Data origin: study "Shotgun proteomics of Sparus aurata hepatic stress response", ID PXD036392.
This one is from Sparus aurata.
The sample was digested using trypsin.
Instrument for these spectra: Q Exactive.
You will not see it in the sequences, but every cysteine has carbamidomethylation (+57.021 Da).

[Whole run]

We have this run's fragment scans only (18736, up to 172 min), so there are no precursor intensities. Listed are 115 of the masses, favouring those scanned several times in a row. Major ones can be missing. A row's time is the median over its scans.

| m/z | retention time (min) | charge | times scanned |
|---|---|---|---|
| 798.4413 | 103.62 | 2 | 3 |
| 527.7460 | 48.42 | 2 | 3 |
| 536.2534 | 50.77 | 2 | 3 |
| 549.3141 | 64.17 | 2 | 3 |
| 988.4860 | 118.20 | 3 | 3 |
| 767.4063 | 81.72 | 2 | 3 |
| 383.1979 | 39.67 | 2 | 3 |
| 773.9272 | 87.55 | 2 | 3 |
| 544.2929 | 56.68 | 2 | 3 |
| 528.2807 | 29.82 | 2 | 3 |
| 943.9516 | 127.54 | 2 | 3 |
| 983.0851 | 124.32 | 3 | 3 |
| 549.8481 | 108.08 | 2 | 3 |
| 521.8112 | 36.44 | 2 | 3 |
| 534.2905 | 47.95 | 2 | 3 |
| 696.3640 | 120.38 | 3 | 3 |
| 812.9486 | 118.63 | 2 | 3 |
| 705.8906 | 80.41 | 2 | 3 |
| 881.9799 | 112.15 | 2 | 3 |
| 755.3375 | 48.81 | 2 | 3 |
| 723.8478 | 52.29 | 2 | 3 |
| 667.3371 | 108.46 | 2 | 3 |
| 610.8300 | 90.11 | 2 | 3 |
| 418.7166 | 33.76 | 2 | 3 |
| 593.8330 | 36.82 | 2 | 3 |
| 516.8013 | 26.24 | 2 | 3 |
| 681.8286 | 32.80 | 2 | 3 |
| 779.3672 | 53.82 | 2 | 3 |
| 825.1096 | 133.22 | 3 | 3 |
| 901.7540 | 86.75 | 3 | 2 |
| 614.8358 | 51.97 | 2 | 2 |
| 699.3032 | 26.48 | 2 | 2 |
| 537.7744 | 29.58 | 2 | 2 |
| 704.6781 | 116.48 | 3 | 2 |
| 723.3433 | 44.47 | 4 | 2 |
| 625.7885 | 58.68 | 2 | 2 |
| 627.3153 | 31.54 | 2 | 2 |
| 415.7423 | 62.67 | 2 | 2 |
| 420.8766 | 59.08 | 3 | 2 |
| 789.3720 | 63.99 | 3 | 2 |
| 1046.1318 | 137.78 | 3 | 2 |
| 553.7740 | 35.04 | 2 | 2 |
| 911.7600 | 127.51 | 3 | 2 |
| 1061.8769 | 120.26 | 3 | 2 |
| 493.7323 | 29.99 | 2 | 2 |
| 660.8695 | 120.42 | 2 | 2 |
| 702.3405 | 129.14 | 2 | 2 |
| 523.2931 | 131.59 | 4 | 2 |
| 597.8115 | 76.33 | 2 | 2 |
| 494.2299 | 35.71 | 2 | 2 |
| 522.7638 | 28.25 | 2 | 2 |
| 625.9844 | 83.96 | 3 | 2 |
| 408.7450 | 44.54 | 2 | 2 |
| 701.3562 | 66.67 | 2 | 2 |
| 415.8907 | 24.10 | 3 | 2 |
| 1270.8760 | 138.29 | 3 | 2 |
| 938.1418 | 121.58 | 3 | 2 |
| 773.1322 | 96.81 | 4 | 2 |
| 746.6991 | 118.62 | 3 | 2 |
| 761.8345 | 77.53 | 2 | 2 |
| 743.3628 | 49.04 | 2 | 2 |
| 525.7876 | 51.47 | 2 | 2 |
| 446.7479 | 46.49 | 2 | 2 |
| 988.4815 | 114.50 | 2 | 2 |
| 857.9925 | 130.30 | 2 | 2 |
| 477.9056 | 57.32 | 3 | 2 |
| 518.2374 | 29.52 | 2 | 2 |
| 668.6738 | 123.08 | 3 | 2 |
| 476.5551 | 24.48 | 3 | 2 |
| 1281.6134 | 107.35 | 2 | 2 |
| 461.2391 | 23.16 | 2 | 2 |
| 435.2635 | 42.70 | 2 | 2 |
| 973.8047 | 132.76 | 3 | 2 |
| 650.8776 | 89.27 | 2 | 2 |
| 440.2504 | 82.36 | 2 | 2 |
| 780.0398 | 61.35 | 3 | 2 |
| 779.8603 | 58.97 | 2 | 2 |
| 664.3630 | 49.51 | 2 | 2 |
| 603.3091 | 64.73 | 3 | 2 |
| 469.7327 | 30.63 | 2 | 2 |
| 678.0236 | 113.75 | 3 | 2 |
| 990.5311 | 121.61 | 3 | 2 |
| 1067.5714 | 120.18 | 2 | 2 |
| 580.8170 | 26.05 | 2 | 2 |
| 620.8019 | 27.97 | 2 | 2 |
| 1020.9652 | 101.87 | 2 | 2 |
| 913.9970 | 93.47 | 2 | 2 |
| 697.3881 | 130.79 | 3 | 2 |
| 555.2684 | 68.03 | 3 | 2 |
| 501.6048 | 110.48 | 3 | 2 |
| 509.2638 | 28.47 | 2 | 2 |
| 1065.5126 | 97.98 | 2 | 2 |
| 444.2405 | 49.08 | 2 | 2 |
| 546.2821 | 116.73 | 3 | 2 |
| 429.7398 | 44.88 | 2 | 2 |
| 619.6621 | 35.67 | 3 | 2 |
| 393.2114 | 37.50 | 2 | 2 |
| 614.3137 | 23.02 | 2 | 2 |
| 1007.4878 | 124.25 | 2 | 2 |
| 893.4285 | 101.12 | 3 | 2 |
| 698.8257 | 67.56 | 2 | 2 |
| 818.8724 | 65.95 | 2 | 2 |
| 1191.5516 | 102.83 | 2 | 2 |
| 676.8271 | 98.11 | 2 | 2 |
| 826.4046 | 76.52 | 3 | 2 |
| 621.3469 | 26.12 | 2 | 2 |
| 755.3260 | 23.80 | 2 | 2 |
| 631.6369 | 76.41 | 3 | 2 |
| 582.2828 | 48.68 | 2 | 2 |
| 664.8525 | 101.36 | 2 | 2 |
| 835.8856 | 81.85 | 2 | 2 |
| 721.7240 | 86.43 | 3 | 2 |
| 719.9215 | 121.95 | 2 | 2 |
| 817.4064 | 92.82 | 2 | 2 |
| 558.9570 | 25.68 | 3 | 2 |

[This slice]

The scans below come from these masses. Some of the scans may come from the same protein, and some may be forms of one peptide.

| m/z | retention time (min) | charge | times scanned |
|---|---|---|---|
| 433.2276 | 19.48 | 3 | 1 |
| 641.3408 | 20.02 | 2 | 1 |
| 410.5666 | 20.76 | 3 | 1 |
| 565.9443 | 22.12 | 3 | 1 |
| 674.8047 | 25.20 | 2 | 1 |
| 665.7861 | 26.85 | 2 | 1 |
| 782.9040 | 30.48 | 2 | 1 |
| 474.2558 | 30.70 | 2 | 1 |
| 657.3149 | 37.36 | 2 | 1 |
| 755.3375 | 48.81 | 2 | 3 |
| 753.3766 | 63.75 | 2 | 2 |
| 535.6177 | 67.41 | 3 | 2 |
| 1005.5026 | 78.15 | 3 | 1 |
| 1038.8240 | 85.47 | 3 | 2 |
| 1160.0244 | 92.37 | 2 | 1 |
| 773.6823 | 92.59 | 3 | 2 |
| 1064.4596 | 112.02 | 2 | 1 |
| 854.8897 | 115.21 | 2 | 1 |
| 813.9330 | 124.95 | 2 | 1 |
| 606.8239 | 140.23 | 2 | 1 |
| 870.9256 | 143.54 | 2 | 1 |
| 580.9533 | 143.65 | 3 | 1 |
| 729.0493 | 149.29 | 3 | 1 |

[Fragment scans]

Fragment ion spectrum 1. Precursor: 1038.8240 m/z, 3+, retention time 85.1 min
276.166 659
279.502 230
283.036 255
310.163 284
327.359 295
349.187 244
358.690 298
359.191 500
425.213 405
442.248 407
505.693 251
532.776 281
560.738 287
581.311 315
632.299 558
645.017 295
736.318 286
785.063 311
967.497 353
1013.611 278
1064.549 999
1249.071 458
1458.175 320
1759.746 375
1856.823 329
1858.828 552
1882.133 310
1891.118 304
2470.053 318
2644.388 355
Interpreted peaks:
276.166,y2
632.299,y6
1759.746,y19
425.213,b6
1064.549,b13
349.187,int PPPG
Assignment: APAGGAPPPPPPGPPPPPMDLGGSSGGGDSGPDTR, low, 50%; PAAGGAPPPPPPGPPPPPMDLGGSSGGGDSGPDTR, very low, 10%
The peaks leave doubt about the order of one residue pair.

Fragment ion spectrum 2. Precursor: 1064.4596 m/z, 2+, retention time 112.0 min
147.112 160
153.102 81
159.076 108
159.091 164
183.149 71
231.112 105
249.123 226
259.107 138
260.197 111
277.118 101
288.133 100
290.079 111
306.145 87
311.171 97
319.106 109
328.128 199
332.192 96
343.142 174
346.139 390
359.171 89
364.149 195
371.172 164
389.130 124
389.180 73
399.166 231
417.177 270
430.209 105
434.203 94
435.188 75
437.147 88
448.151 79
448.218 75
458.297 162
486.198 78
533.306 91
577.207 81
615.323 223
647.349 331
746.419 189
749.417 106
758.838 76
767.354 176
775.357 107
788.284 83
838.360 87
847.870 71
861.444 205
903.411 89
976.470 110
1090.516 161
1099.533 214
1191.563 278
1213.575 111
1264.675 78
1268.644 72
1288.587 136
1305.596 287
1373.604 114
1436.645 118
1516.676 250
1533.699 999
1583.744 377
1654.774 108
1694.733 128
Interpreted peaks:
147.112,y1
260.197,y2
533.306,y4
647.349,y5
746.419,y6
861.444,y7
976.470,y8
1090.516,y9
1191.563,y10
1305.596,y11
1436.645,y12
1533.699,y13
767.354,y13 2+
277.118,b2
364.149,b3
435.188,b4
1288.587,y11-NH3
1516.676,y13-NH3
758.838,y13-NH3 2+
838.360,y14-H2O 2+
259.107,b2-H2O
346.139,b3-H2O
417.177,b4-H2O
577.207,b5-H2O
249.123,a2
159.076,int SA
288.133,int FSA-H2O
306.145,int FSA
319.106,int SAC
343.142,int PMN
389.130,int CPM
159.091,immonium W
Assignment: EFSACPMNTNDDVNSWLK, very high, 99%

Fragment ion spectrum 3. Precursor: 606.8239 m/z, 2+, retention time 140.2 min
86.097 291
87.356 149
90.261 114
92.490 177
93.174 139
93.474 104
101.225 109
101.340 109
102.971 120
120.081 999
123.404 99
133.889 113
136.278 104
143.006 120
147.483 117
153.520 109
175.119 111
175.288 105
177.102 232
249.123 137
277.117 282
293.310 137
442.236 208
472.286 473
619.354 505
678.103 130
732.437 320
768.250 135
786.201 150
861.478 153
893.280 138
Interpreted peaks:
175.119,y1
472.286,y4
619.354,y5
732.437,y6
861.478,y7
177.102,a2
249.123,int FE-CO
277.117,int FE
86.097,immonium L/I
120.081,immonium F
Assignment: GFFELFPTVR, very high, 99%

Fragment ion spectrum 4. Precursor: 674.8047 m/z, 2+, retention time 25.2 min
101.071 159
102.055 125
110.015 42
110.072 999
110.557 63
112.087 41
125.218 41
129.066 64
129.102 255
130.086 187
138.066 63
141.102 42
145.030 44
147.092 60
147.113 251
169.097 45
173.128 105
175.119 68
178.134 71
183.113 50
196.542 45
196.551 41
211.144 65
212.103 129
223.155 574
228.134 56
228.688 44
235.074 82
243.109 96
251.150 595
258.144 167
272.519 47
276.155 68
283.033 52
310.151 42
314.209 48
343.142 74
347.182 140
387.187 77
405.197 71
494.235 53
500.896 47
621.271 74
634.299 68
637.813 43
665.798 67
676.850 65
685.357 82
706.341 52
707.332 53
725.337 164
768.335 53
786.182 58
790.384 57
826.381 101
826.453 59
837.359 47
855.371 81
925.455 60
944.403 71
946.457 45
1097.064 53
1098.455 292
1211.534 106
Interpreted peaks:
147.113,y1
276.155,y2
405.197,y3
621.271,y5
768.335,y6
855.371,y7
1098.455,y9
1211.534,y10
251.150,b2
494.235,b4
944.403,b8
129.102,y1-H2O
130.086,y1-NH3
258.144,y2-H2O
387.187,y3-H2O
837.359,y7-H2O
347.182,b3-H2O
223.155,a2
665.798,parent-H2O 2+
228.134,int LN
102.055,immonium E
110.072,immonium H
Assignment: HLNESFTDEEK, very high, 99%

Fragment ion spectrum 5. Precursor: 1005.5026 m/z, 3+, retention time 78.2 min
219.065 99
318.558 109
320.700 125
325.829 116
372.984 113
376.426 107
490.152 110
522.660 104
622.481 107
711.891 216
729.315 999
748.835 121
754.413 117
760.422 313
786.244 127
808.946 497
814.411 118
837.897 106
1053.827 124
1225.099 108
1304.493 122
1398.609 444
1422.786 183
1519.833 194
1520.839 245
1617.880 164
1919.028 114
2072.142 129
Interpreted peaks:
1422.786,y14
711.891,y14 2+
1519.833,y15
760.422,y15 2+
808.946,y16 2+
729.315,b6
1398.609,b13
1520.839,y15 isotope
Assignment: RDENVDPPSSAETPPPPATAITEPVVEAK, low, 60%

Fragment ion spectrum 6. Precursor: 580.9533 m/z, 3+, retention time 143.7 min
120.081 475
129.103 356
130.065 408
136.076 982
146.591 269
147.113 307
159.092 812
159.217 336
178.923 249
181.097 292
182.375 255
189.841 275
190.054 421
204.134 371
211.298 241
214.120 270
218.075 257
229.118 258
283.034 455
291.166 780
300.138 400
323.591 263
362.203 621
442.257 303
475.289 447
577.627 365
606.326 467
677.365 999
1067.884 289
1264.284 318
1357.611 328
Interpreted peaks:
147.113,y1
204.134,y2
291.166,y3
362.203,y4
475.289,y5
606.326,y6
677.365,y7
129.103,y1-H2O
300.138,int PMA
136.076,immonium Y
159.092,immonium W
Assignment: YSNTWPMAIAMLASGK, high, 90%

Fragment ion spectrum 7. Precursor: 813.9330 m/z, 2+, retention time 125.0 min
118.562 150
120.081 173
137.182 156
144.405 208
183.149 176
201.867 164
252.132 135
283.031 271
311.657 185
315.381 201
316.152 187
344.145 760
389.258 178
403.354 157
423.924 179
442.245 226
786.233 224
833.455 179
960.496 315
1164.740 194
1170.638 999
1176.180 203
Interpreted peaks:
960.496,y9
1170.638,y11
344.145,b3
316.152,a3
Assignment: DDIIPLDQVSALEAK, low, 60%

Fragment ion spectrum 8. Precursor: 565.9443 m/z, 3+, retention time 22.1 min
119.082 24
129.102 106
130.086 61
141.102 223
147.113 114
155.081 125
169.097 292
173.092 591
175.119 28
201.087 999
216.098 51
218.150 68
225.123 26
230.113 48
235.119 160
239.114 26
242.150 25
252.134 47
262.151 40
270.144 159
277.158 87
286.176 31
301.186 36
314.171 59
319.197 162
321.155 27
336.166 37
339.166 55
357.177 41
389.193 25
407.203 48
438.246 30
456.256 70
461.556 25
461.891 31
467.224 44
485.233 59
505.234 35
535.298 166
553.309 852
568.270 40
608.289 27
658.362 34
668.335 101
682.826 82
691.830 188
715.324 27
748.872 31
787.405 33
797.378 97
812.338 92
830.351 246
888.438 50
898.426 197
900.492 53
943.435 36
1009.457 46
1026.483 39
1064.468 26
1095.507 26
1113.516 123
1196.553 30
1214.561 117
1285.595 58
Interpreted peaks:
147.113,y1
218.150,y2
319.197,y3
456.256,y4
553.309,y5
277.158,y5 2+
668.335,y6
797.378,y7
898.426,y8
1026.483,y9
1113.516,y10
1214.561,y11
1285.595,y12
691.830,y13 2+
461.556,y13 3+
201.087,b2
314.171,b3
129.102,y1-H2O
130.086,y1-NH3
301.186,y3-H2O
438.246,y4-H2O
535.298,y5-H2O
1009.457,y9-NH3
505.234,y9-NH3 2+
1095.507,y10-H2O
1196.553,y11-H2O
682.826,y13-H2O 2+
173.092,a2
286.176,a3
141.102,int PA-CO
169.097,int PA
216.098,int SQ
230.113,int QT
235.119,int PH
239.114,int HT
252.134,int PAT-H2O
270.144,int PAT
336.166,int PHT
357.177,int PATS
407.203,int PHTA
485.233,int PATSQ
461.891,y13 3+ isotope
Assignment: AEIPATSQTEDPHTAK, very high, 99%

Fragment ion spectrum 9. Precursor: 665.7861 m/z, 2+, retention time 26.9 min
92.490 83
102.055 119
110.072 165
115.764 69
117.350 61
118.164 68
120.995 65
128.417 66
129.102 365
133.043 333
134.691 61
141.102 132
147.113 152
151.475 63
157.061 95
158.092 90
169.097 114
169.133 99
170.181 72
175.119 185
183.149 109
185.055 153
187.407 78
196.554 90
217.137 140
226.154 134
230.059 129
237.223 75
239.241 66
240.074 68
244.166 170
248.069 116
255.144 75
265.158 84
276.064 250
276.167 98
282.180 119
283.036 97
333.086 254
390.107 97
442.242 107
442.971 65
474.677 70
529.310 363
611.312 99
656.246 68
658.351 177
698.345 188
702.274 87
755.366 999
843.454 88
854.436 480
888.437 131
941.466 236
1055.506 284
Interpreted peaks:
175.119,y1
276.167,y2
611.312,y5
698.345,y6
755.366,y7
854.436,y8
941.466,y9
1055.506,y11
276.064,b2
333.086,b3
390.107,b4
158.092,y1-NH3
133.043,a1
248.069,a2
Assignment: CDGGSVGSYTATR, very high, 99%

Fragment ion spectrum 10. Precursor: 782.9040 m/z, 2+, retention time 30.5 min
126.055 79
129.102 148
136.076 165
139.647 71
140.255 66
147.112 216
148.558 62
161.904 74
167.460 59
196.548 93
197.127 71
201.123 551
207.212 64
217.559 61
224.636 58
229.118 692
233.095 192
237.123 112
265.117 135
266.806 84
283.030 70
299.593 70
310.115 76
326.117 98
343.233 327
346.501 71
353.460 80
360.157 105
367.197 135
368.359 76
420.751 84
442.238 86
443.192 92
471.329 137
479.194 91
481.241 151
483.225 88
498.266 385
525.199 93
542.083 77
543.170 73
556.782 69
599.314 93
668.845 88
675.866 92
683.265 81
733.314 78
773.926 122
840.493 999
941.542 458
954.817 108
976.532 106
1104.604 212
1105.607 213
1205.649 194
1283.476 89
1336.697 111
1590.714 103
Interpreted peaks:
147.112,y1
343.233,y3
471.329,y4
840.493,y8
420.751,y8 2+
941.542,y9
1104.604,y10
1205.649,y11
1336.697,y12
668.845,y12 2+
229.118,b2
360.157,b3
129.102,y1-H2O
443.192,b4-H2O
201.123,a2
197.127,int PV
233.095,int MT
237.123,int TY-CO
265.117,int TY
498.266,int PTNGK
525.199,int EMTY
136.076,immonium Y
1105.607,y10 isotope
Assignment: VEMTYTPTNGKPVK, very high, 99%

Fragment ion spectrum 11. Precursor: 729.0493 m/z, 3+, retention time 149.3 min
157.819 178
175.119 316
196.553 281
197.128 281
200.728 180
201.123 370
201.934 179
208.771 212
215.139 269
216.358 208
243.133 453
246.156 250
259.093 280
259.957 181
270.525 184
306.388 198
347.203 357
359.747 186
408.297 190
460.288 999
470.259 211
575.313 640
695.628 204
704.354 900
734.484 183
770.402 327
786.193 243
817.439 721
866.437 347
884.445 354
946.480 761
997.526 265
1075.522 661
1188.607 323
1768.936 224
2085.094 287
Interpreted peaks:
175.119,y1
246.156,y2
347.203,y3
460.288,y4
575.313,y5
704.354,y6
817.439,y7
946.480,y8
1075.522,y9
1188.607,y10
201.123,b2
770.402,b7
884.445,b9
997.526,b10
866.437,b9-H2O
197.128,int LT-H2O
215.139,int LT
243.133,int EL
259.093,int EE
Assignment: LSQQAELGGILEEIEDLTAR, very high, 99%

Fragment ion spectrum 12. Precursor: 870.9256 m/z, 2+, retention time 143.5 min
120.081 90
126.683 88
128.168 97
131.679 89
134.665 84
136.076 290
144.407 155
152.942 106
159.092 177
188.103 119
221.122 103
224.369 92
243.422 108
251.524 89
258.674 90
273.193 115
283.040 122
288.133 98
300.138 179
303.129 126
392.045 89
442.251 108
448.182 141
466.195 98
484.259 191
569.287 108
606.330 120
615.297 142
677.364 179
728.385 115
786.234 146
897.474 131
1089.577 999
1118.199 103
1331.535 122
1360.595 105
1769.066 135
Interpreted peaks:
606.330,y6
677.364,y7
1089.577,y11
466.195,b4
448.182,b4-H2O
300.138,int PMA
303.129,int SNT
484.259,int PMAIA
615.297,int PMAIAM
136.076,immonium Y
159.092,immonium W
Assignment: YSNTWPMAIAMLASGK, high, 90%

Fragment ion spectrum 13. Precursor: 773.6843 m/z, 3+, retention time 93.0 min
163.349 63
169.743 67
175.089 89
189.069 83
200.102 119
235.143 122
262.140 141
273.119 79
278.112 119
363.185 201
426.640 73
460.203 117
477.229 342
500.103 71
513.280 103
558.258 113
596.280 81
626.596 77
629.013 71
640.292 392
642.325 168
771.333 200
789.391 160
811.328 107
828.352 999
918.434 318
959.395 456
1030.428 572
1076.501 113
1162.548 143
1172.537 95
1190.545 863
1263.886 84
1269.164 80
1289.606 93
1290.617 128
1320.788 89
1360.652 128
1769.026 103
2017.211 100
Interpreted peaks:
262.140,y2
363.185,y3
477.229,y4
640.292,y5
771.333,y6
828.352,y7
959.395,y8
1030.428,y9
513.280,b4
642.325,b5
789.391,b6
918.434,b7
1076.501,b9
1190.545,b11
1289.606,b12
1360.652,b13
460.203,y4-NH3
811.328,y7-NH3
558.258,b10-H2O 2+
1172.537,b11-H2O
235.143,a2
1162.548,a11
189.069,int MG
273.119,int GTGG
278.112,int YN
1290.617,b12 isotope
Assignment: YVIHEFEGTGGVAMGMYNTDK, very high, 99%

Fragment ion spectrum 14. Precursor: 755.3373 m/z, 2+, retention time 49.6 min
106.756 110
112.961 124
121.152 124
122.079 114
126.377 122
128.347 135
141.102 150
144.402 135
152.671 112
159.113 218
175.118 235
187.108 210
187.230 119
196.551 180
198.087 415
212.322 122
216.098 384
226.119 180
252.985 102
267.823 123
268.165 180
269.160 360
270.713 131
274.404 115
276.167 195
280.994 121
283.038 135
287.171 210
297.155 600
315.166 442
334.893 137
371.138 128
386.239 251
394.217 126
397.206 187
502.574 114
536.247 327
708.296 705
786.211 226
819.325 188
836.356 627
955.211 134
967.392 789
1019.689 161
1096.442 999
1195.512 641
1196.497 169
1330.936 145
Interpreted peaks:
175.118,y1
276.167,y2
536.247,y4
708.296,y6
836.356,y7
967.392,y8
1096.442,y9
1195.512,y10
216.098,b3
315.166,b4
819.325,y7-NH3
198.087,b3-H2O
297.155,b4-H2O
287.171,a4
159.113,int SV-CO
187.108,int SV
Assignment: AGSVVEMQGDEMTR, very high, 99%

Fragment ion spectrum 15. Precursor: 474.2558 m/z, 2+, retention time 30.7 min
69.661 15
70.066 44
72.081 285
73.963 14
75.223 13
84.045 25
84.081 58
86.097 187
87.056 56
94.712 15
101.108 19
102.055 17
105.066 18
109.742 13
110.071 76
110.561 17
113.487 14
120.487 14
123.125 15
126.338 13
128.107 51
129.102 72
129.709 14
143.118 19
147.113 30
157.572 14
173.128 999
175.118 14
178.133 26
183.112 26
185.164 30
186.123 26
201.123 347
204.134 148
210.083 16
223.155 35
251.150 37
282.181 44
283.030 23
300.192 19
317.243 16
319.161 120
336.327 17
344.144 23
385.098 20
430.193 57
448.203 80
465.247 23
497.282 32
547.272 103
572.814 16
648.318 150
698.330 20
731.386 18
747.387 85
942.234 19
Interpreted peaks:
147.113,y1
204.134,y2
319.161,y3
448.203,y4
547.272,y5
648.318,y6
747.387,y7
201.123,b2
300.192,b3
129.102,y1-H2O
186.123,y2-H2O
430.193,y4-H2O
183.112,b2-H2O
282.181,b3-H2O
173.128,a2
465.247,parent-H2O 2+
344.144,int VED
72.081,immonium V
84.045,immonium E-H2O
84.081,immonium K-NH3
86.097,immonium L/I
101.108,immonium K
102.055,immonium E
Assignment: SIVTVEDGK, very high, 99%

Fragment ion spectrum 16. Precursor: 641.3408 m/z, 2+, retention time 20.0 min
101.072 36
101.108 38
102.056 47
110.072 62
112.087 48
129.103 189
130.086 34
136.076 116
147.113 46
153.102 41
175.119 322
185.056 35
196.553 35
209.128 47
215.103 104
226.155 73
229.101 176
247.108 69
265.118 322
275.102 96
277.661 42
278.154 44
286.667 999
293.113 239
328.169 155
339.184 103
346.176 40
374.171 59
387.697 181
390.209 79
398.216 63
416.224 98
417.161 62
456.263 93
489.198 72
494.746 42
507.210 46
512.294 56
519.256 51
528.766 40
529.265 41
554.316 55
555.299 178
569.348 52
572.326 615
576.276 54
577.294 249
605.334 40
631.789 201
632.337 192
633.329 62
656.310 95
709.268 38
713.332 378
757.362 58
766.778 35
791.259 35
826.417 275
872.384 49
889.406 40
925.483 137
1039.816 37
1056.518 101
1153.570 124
Interpreted peaks:
175.119,y1
390.209,y4
519.256,y5
656.310,y6
713.332,y7
826.417,y8
925.483,y9
1056.518,y10
528.766,y10 2+
1153.570,y11
577.294,y11 2+
226.155,b2
456.263,b4
569.348,b5
209.128,b2-NH3
339.184,b3-H2O
101.108,a1
632.337,parent-H2O 2+
328.169,int PMV
102.056,immonium E
110.072,immonium H
112.087,immonium R-NH3
529.265,y10 2+ isotope
Assignment: KPMVLGHEASGR, very high, 99%

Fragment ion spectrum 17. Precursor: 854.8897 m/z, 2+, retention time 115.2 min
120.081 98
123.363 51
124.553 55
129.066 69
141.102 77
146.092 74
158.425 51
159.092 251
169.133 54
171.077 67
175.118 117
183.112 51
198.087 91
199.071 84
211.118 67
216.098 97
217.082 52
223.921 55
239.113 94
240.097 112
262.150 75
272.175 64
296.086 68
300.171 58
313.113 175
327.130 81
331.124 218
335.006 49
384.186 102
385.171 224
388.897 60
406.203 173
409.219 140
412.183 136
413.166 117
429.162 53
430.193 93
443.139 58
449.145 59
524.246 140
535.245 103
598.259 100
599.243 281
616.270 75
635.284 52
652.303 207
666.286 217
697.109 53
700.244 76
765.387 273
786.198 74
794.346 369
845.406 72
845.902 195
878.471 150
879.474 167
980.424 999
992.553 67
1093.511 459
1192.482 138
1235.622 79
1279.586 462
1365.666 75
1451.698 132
Interpreted peaks:
175.118,y1
262.150,y2
406.203,y4
535.245,y5
666.286,y6
794.346,y7
980.424,y8
1093.511,y9
1279.586,y10
216.098,b2
331.124,b3
430.193,b4
616.270,b5
198.087,b2-H2O
199.071,b2-NH3
313.113,b3-H2O
412.183,b4-H2O
413.166,b4-NH3
598.259,b5-H2O
599.243,b5-NH3
272.175,int WI-CO
300.171,int WI
159.092,immonium W
Assignment: QSDVWIWQMEGSSR, very high, 99%

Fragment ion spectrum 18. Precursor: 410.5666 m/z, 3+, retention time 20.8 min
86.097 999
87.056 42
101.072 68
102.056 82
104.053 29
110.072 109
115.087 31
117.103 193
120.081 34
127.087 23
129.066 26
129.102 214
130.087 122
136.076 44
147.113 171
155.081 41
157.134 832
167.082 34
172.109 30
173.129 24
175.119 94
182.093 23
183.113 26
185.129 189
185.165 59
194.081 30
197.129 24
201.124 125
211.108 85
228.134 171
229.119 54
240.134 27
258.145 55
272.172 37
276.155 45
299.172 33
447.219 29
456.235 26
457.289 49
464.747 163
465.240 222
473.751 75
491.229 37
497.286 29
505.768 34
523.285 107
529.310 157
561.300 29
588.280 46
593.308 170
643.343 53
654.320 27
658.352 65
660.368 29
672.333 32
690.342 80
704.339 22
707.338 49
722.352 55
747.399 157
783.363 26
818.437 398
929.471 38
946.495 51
Interpreted peaks:
147.113,y1
276.155,y2
561.300,y4
660.368,y5
747.399,y6
818.437,y7
946.495,y8
473.751,y8 2+
523.285,y9 2+
185.129,b2
129.102,y1-H2O
130.087,y1-NH3
258.145,y2-H2O
643.343,y5-NH3
929.471,y8-NH3
464.747,y8-H2O 2+
465.240,y8-NH3 2+
157.134,a2
228.134,int VQ
299.172,int VQA
86.097,immonium L/I
101.072,immonium Q
102.056,immonium E
Assignment: AIVQASVREEK, very high, 99%

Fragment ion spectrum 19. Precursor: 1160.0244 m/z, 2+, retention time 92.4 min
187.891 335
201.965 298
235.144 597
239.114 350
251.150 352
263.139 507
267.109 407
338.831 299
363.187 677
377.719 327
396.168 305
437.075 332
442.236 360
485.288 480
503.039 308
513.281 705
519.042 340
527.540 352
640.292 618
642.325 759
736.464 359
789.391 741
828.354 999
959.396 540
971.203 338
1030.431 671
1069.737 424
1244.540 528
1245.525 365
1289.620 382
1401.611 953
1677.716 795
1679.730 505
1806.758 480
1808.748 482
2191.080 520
The same neutral mass as scan 13, in a different charge state. Recurring here: scan 13's b5, b6, b12, y3, y5, y7, y8 and y9.
Interpreted peaks:
363.187,y3
640.292,y5
828.354,y7
959.396,y8
1030.431,y9
1401.611,y14
1677.716,y16
1806.758,y17
263.139,b2
513.281,b4
642.325,b5
789.391,b6
1289.620,b12
235.144,a2
485.288,a4
239.114,int HE-CO
251.150,int IH
267.109,int HE
Assignment: YVIHEFEGTGGVAMGMYNTDK, very high, 99%

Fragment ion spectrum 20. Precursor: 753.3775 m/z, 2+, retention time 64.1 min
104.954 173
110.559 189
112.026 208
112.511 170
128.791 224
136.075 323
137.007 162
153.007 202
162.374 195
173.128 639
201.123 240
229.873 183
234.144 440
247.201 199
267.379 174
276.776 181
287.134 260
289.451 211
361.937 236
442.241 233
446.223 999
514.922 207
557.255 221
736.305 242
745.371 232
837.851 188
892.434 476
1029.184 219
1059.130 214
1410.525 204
Interpreted peaks:
234.144,y2
446.223,y4
745.371,y7
892.434,y8
287.134,b3
557.255,y5-H2O
Assignment: TGQEVVFVAEPDSK, high, 90%

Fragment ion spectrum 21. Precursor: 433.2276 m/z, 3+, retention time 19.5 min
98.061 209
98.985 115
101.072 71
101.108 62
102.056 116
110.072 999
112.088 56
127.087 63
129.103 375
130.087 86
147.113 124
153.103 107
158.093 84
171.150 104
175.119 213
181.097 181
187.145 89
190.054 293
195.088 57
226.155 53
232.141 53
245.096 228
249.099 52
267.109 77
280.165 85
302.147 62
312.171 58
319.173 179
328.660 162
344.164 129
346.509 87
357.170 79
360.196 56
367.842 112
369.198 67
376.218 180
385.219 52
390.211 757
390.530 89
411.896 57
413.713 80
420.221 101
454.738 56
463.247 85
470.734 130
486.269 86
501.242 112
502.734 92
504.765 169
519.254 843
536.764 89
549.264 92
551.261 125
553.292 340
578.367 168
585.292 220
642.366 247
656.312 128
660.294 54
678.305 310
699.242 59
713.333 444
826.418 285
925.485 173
Against scan 16, the neutral mass is about 15.99 Da heavier. Shared peaks include scan 16's b2, y1, y4, y5, y6, y7, y8 and y9. Moved by the same mass, divided by the ion's charge: scan 16's y10 2+ to 536.764, y11 2+ to 585.292.
Interpreted peaks:
175.119,y1
232.141,y2
319.173,y3
390.211,y4
519.254,y5
656.312,y6
328.660,y6 2+
713.333,y7
357.170,y7 2+
826.418,y8
413.713,y8 2+
925.485,y9
463.247,y9 2+
536.764,y10 2+
585.292,y11 2+
390.530,y11 3+
226.155,b2
642.366,b6
454.738,b8 2+
158.093,y1-NH3
302.147,y3-NH3
501.242,y5-H2O
504.765,y10-CH4SO 2+
553.292,y11-CH4SO 2+
578.367,b6-CH4SO
101.108,a1
411.896,parent-CH4SO 3+
195.088,int GH
245.096,int PM[Oxidation]
249.099,int HE-H2O
267.109,int HE
344.164,int PM[Oxidation]V
360.196,int M[Oxidation]VL
102.056,immonium E
110.072,immonium H
112.088,immonium R-NH3
Assignment: KPM[Oxidation]VLGHEASGR, very high, 99%

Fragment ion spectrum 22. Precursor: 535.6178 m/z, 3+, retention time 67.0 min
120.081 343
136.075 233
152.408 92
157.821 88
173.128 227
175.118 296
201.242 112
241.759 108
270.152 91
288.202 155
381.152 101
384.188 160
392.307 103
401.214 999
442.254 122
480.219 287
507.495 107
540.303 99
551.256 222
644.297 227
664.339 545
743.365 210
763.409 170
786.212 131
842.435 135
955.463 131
Interpreted peaks:
175.118,y1
401.214,y3
644.297,y5
743.365,y6
842.435,y7
381.152,b4
480.219,b5
551.256,b6
664.339,b7
763.409,b8
384.188,y3-NH3
Assignment: DHGAVALVVVQDPER, very high, 99%

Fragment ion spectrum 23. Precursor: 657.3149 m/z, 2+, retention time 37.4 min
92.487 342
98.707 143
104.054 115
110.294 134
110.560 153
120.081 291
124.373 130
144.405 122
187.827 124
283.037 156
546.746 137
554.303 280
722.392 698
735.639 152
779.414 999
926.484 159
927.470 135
Interpreted peaks:
554.303,y6
722.392,y8
779.414,y9
926.484,y10
120.081,immonium F
Assignment: GEGGSFGPAGPAGPR, high, 90%

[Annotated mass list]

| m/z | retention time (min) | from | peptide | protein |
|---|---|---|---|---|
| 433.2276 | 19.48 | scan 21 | KPM[Oxidation]VLGHEASGR | SORD |
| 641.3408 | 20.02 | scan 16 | KPMVLGHEASGR | SORD |
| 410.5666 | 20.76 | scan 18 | AIVQASVREEK | AIMP1 |
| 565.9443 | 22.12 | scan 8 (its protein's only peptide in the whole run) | AEIPATSQTEDPHTAK | DNAJC12 (rests on one peptide) |
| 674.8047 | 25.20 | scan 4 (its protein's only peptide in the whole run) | HLNESFTDEEK | CPOX (rests on one peptide) |
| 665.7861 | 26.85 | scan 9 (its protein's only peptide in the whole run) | CDGGSVGSYTATR | alanine transaminase (A0A671Y7B2) (rests on one peptide) |
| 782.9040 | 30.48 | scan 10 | VEMTYTPTNGKPVK | IDH1 |
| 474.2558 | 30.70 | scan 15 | SIVTVEDGK | H-FABP |
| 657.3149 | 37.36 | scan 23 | GEGGSFGPAGPAGPR | COL1A2 |
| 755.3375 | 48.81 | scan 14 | AGSVVEMQGDEMTR | IDH1 |
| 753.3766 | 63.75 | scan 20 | TGQEVVFVAEPDSK | RPN2 |
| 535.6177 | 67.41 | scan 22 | DHGAVALVVVQDPER | HAAO |
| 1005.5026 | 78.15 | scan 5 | RDENVDPPSSAETPPPPATAITEPVVEAK (uncertain) | EIF4G1, if the peptide is right |
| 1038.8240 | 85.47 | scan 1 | APAGGAPPPPPPGPPPPPMDLGGSSGGGDSGPDTR (uncertain) | CAP1, if the peptide is right |
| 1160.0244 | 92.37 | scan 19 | YVIHEFEGTGGVAMGMYNTDK | IDH1 |
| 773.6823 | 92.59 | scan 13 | YVIHEFEGTGGVAMGMYNTDK | IDH1 |
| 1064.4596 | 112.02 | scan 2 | EFSACPMNTNDDVNSWLK | C11orf54 |
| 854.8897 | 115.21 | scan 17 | QSDVWIWQMEGSSR | HAAO |
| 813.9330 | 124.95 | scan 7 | DDIIPLDQVSALEAK (uncertain) | CMBL, if the peptide is right |
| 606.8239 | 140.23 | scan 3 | GFFELFPTVR | DNPEP |
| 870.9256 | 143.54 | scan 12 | YSNTWPMAIAMLASGK | SORD |
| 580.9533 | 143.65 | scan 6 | YSNTWPMAIAMLASGK | SORD |
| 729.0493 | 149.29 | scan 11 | LSQQAELGGILEEIEDLTAR | RPN2 |

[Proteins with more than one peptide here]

- Scans 6, 12, 16 and 21: 2 peptides of Sorbitol dehydrogenase (SORD, A0A671VAM2). These scans cover residues 60-71 and 297-312 of its 354 residues.
- Scans 10, 13, 14 and 19: 3 peptides of Isocitrate dehydrogenase [NADP] (IDH1, A0A671YFF8). These scans cover residues 13-26 and 158-192 of its 420 residues.
- Scans 11 and 20: 2 peptides of Dolichyl-diphosphooligosaccharide--protein glycosyltransferase subunit 2 (RPN2, A0A671Z421). These scans cover residues 171-190 and 443-456 of its 653 residues.
- Scans 17 and 22: 2 peptides of 3-hydroxyanthranilate 3,4-dioxygenase (HAAO, A0A671V7P0). These scans cover residues 228-241 and 270-284 of its 287 residues.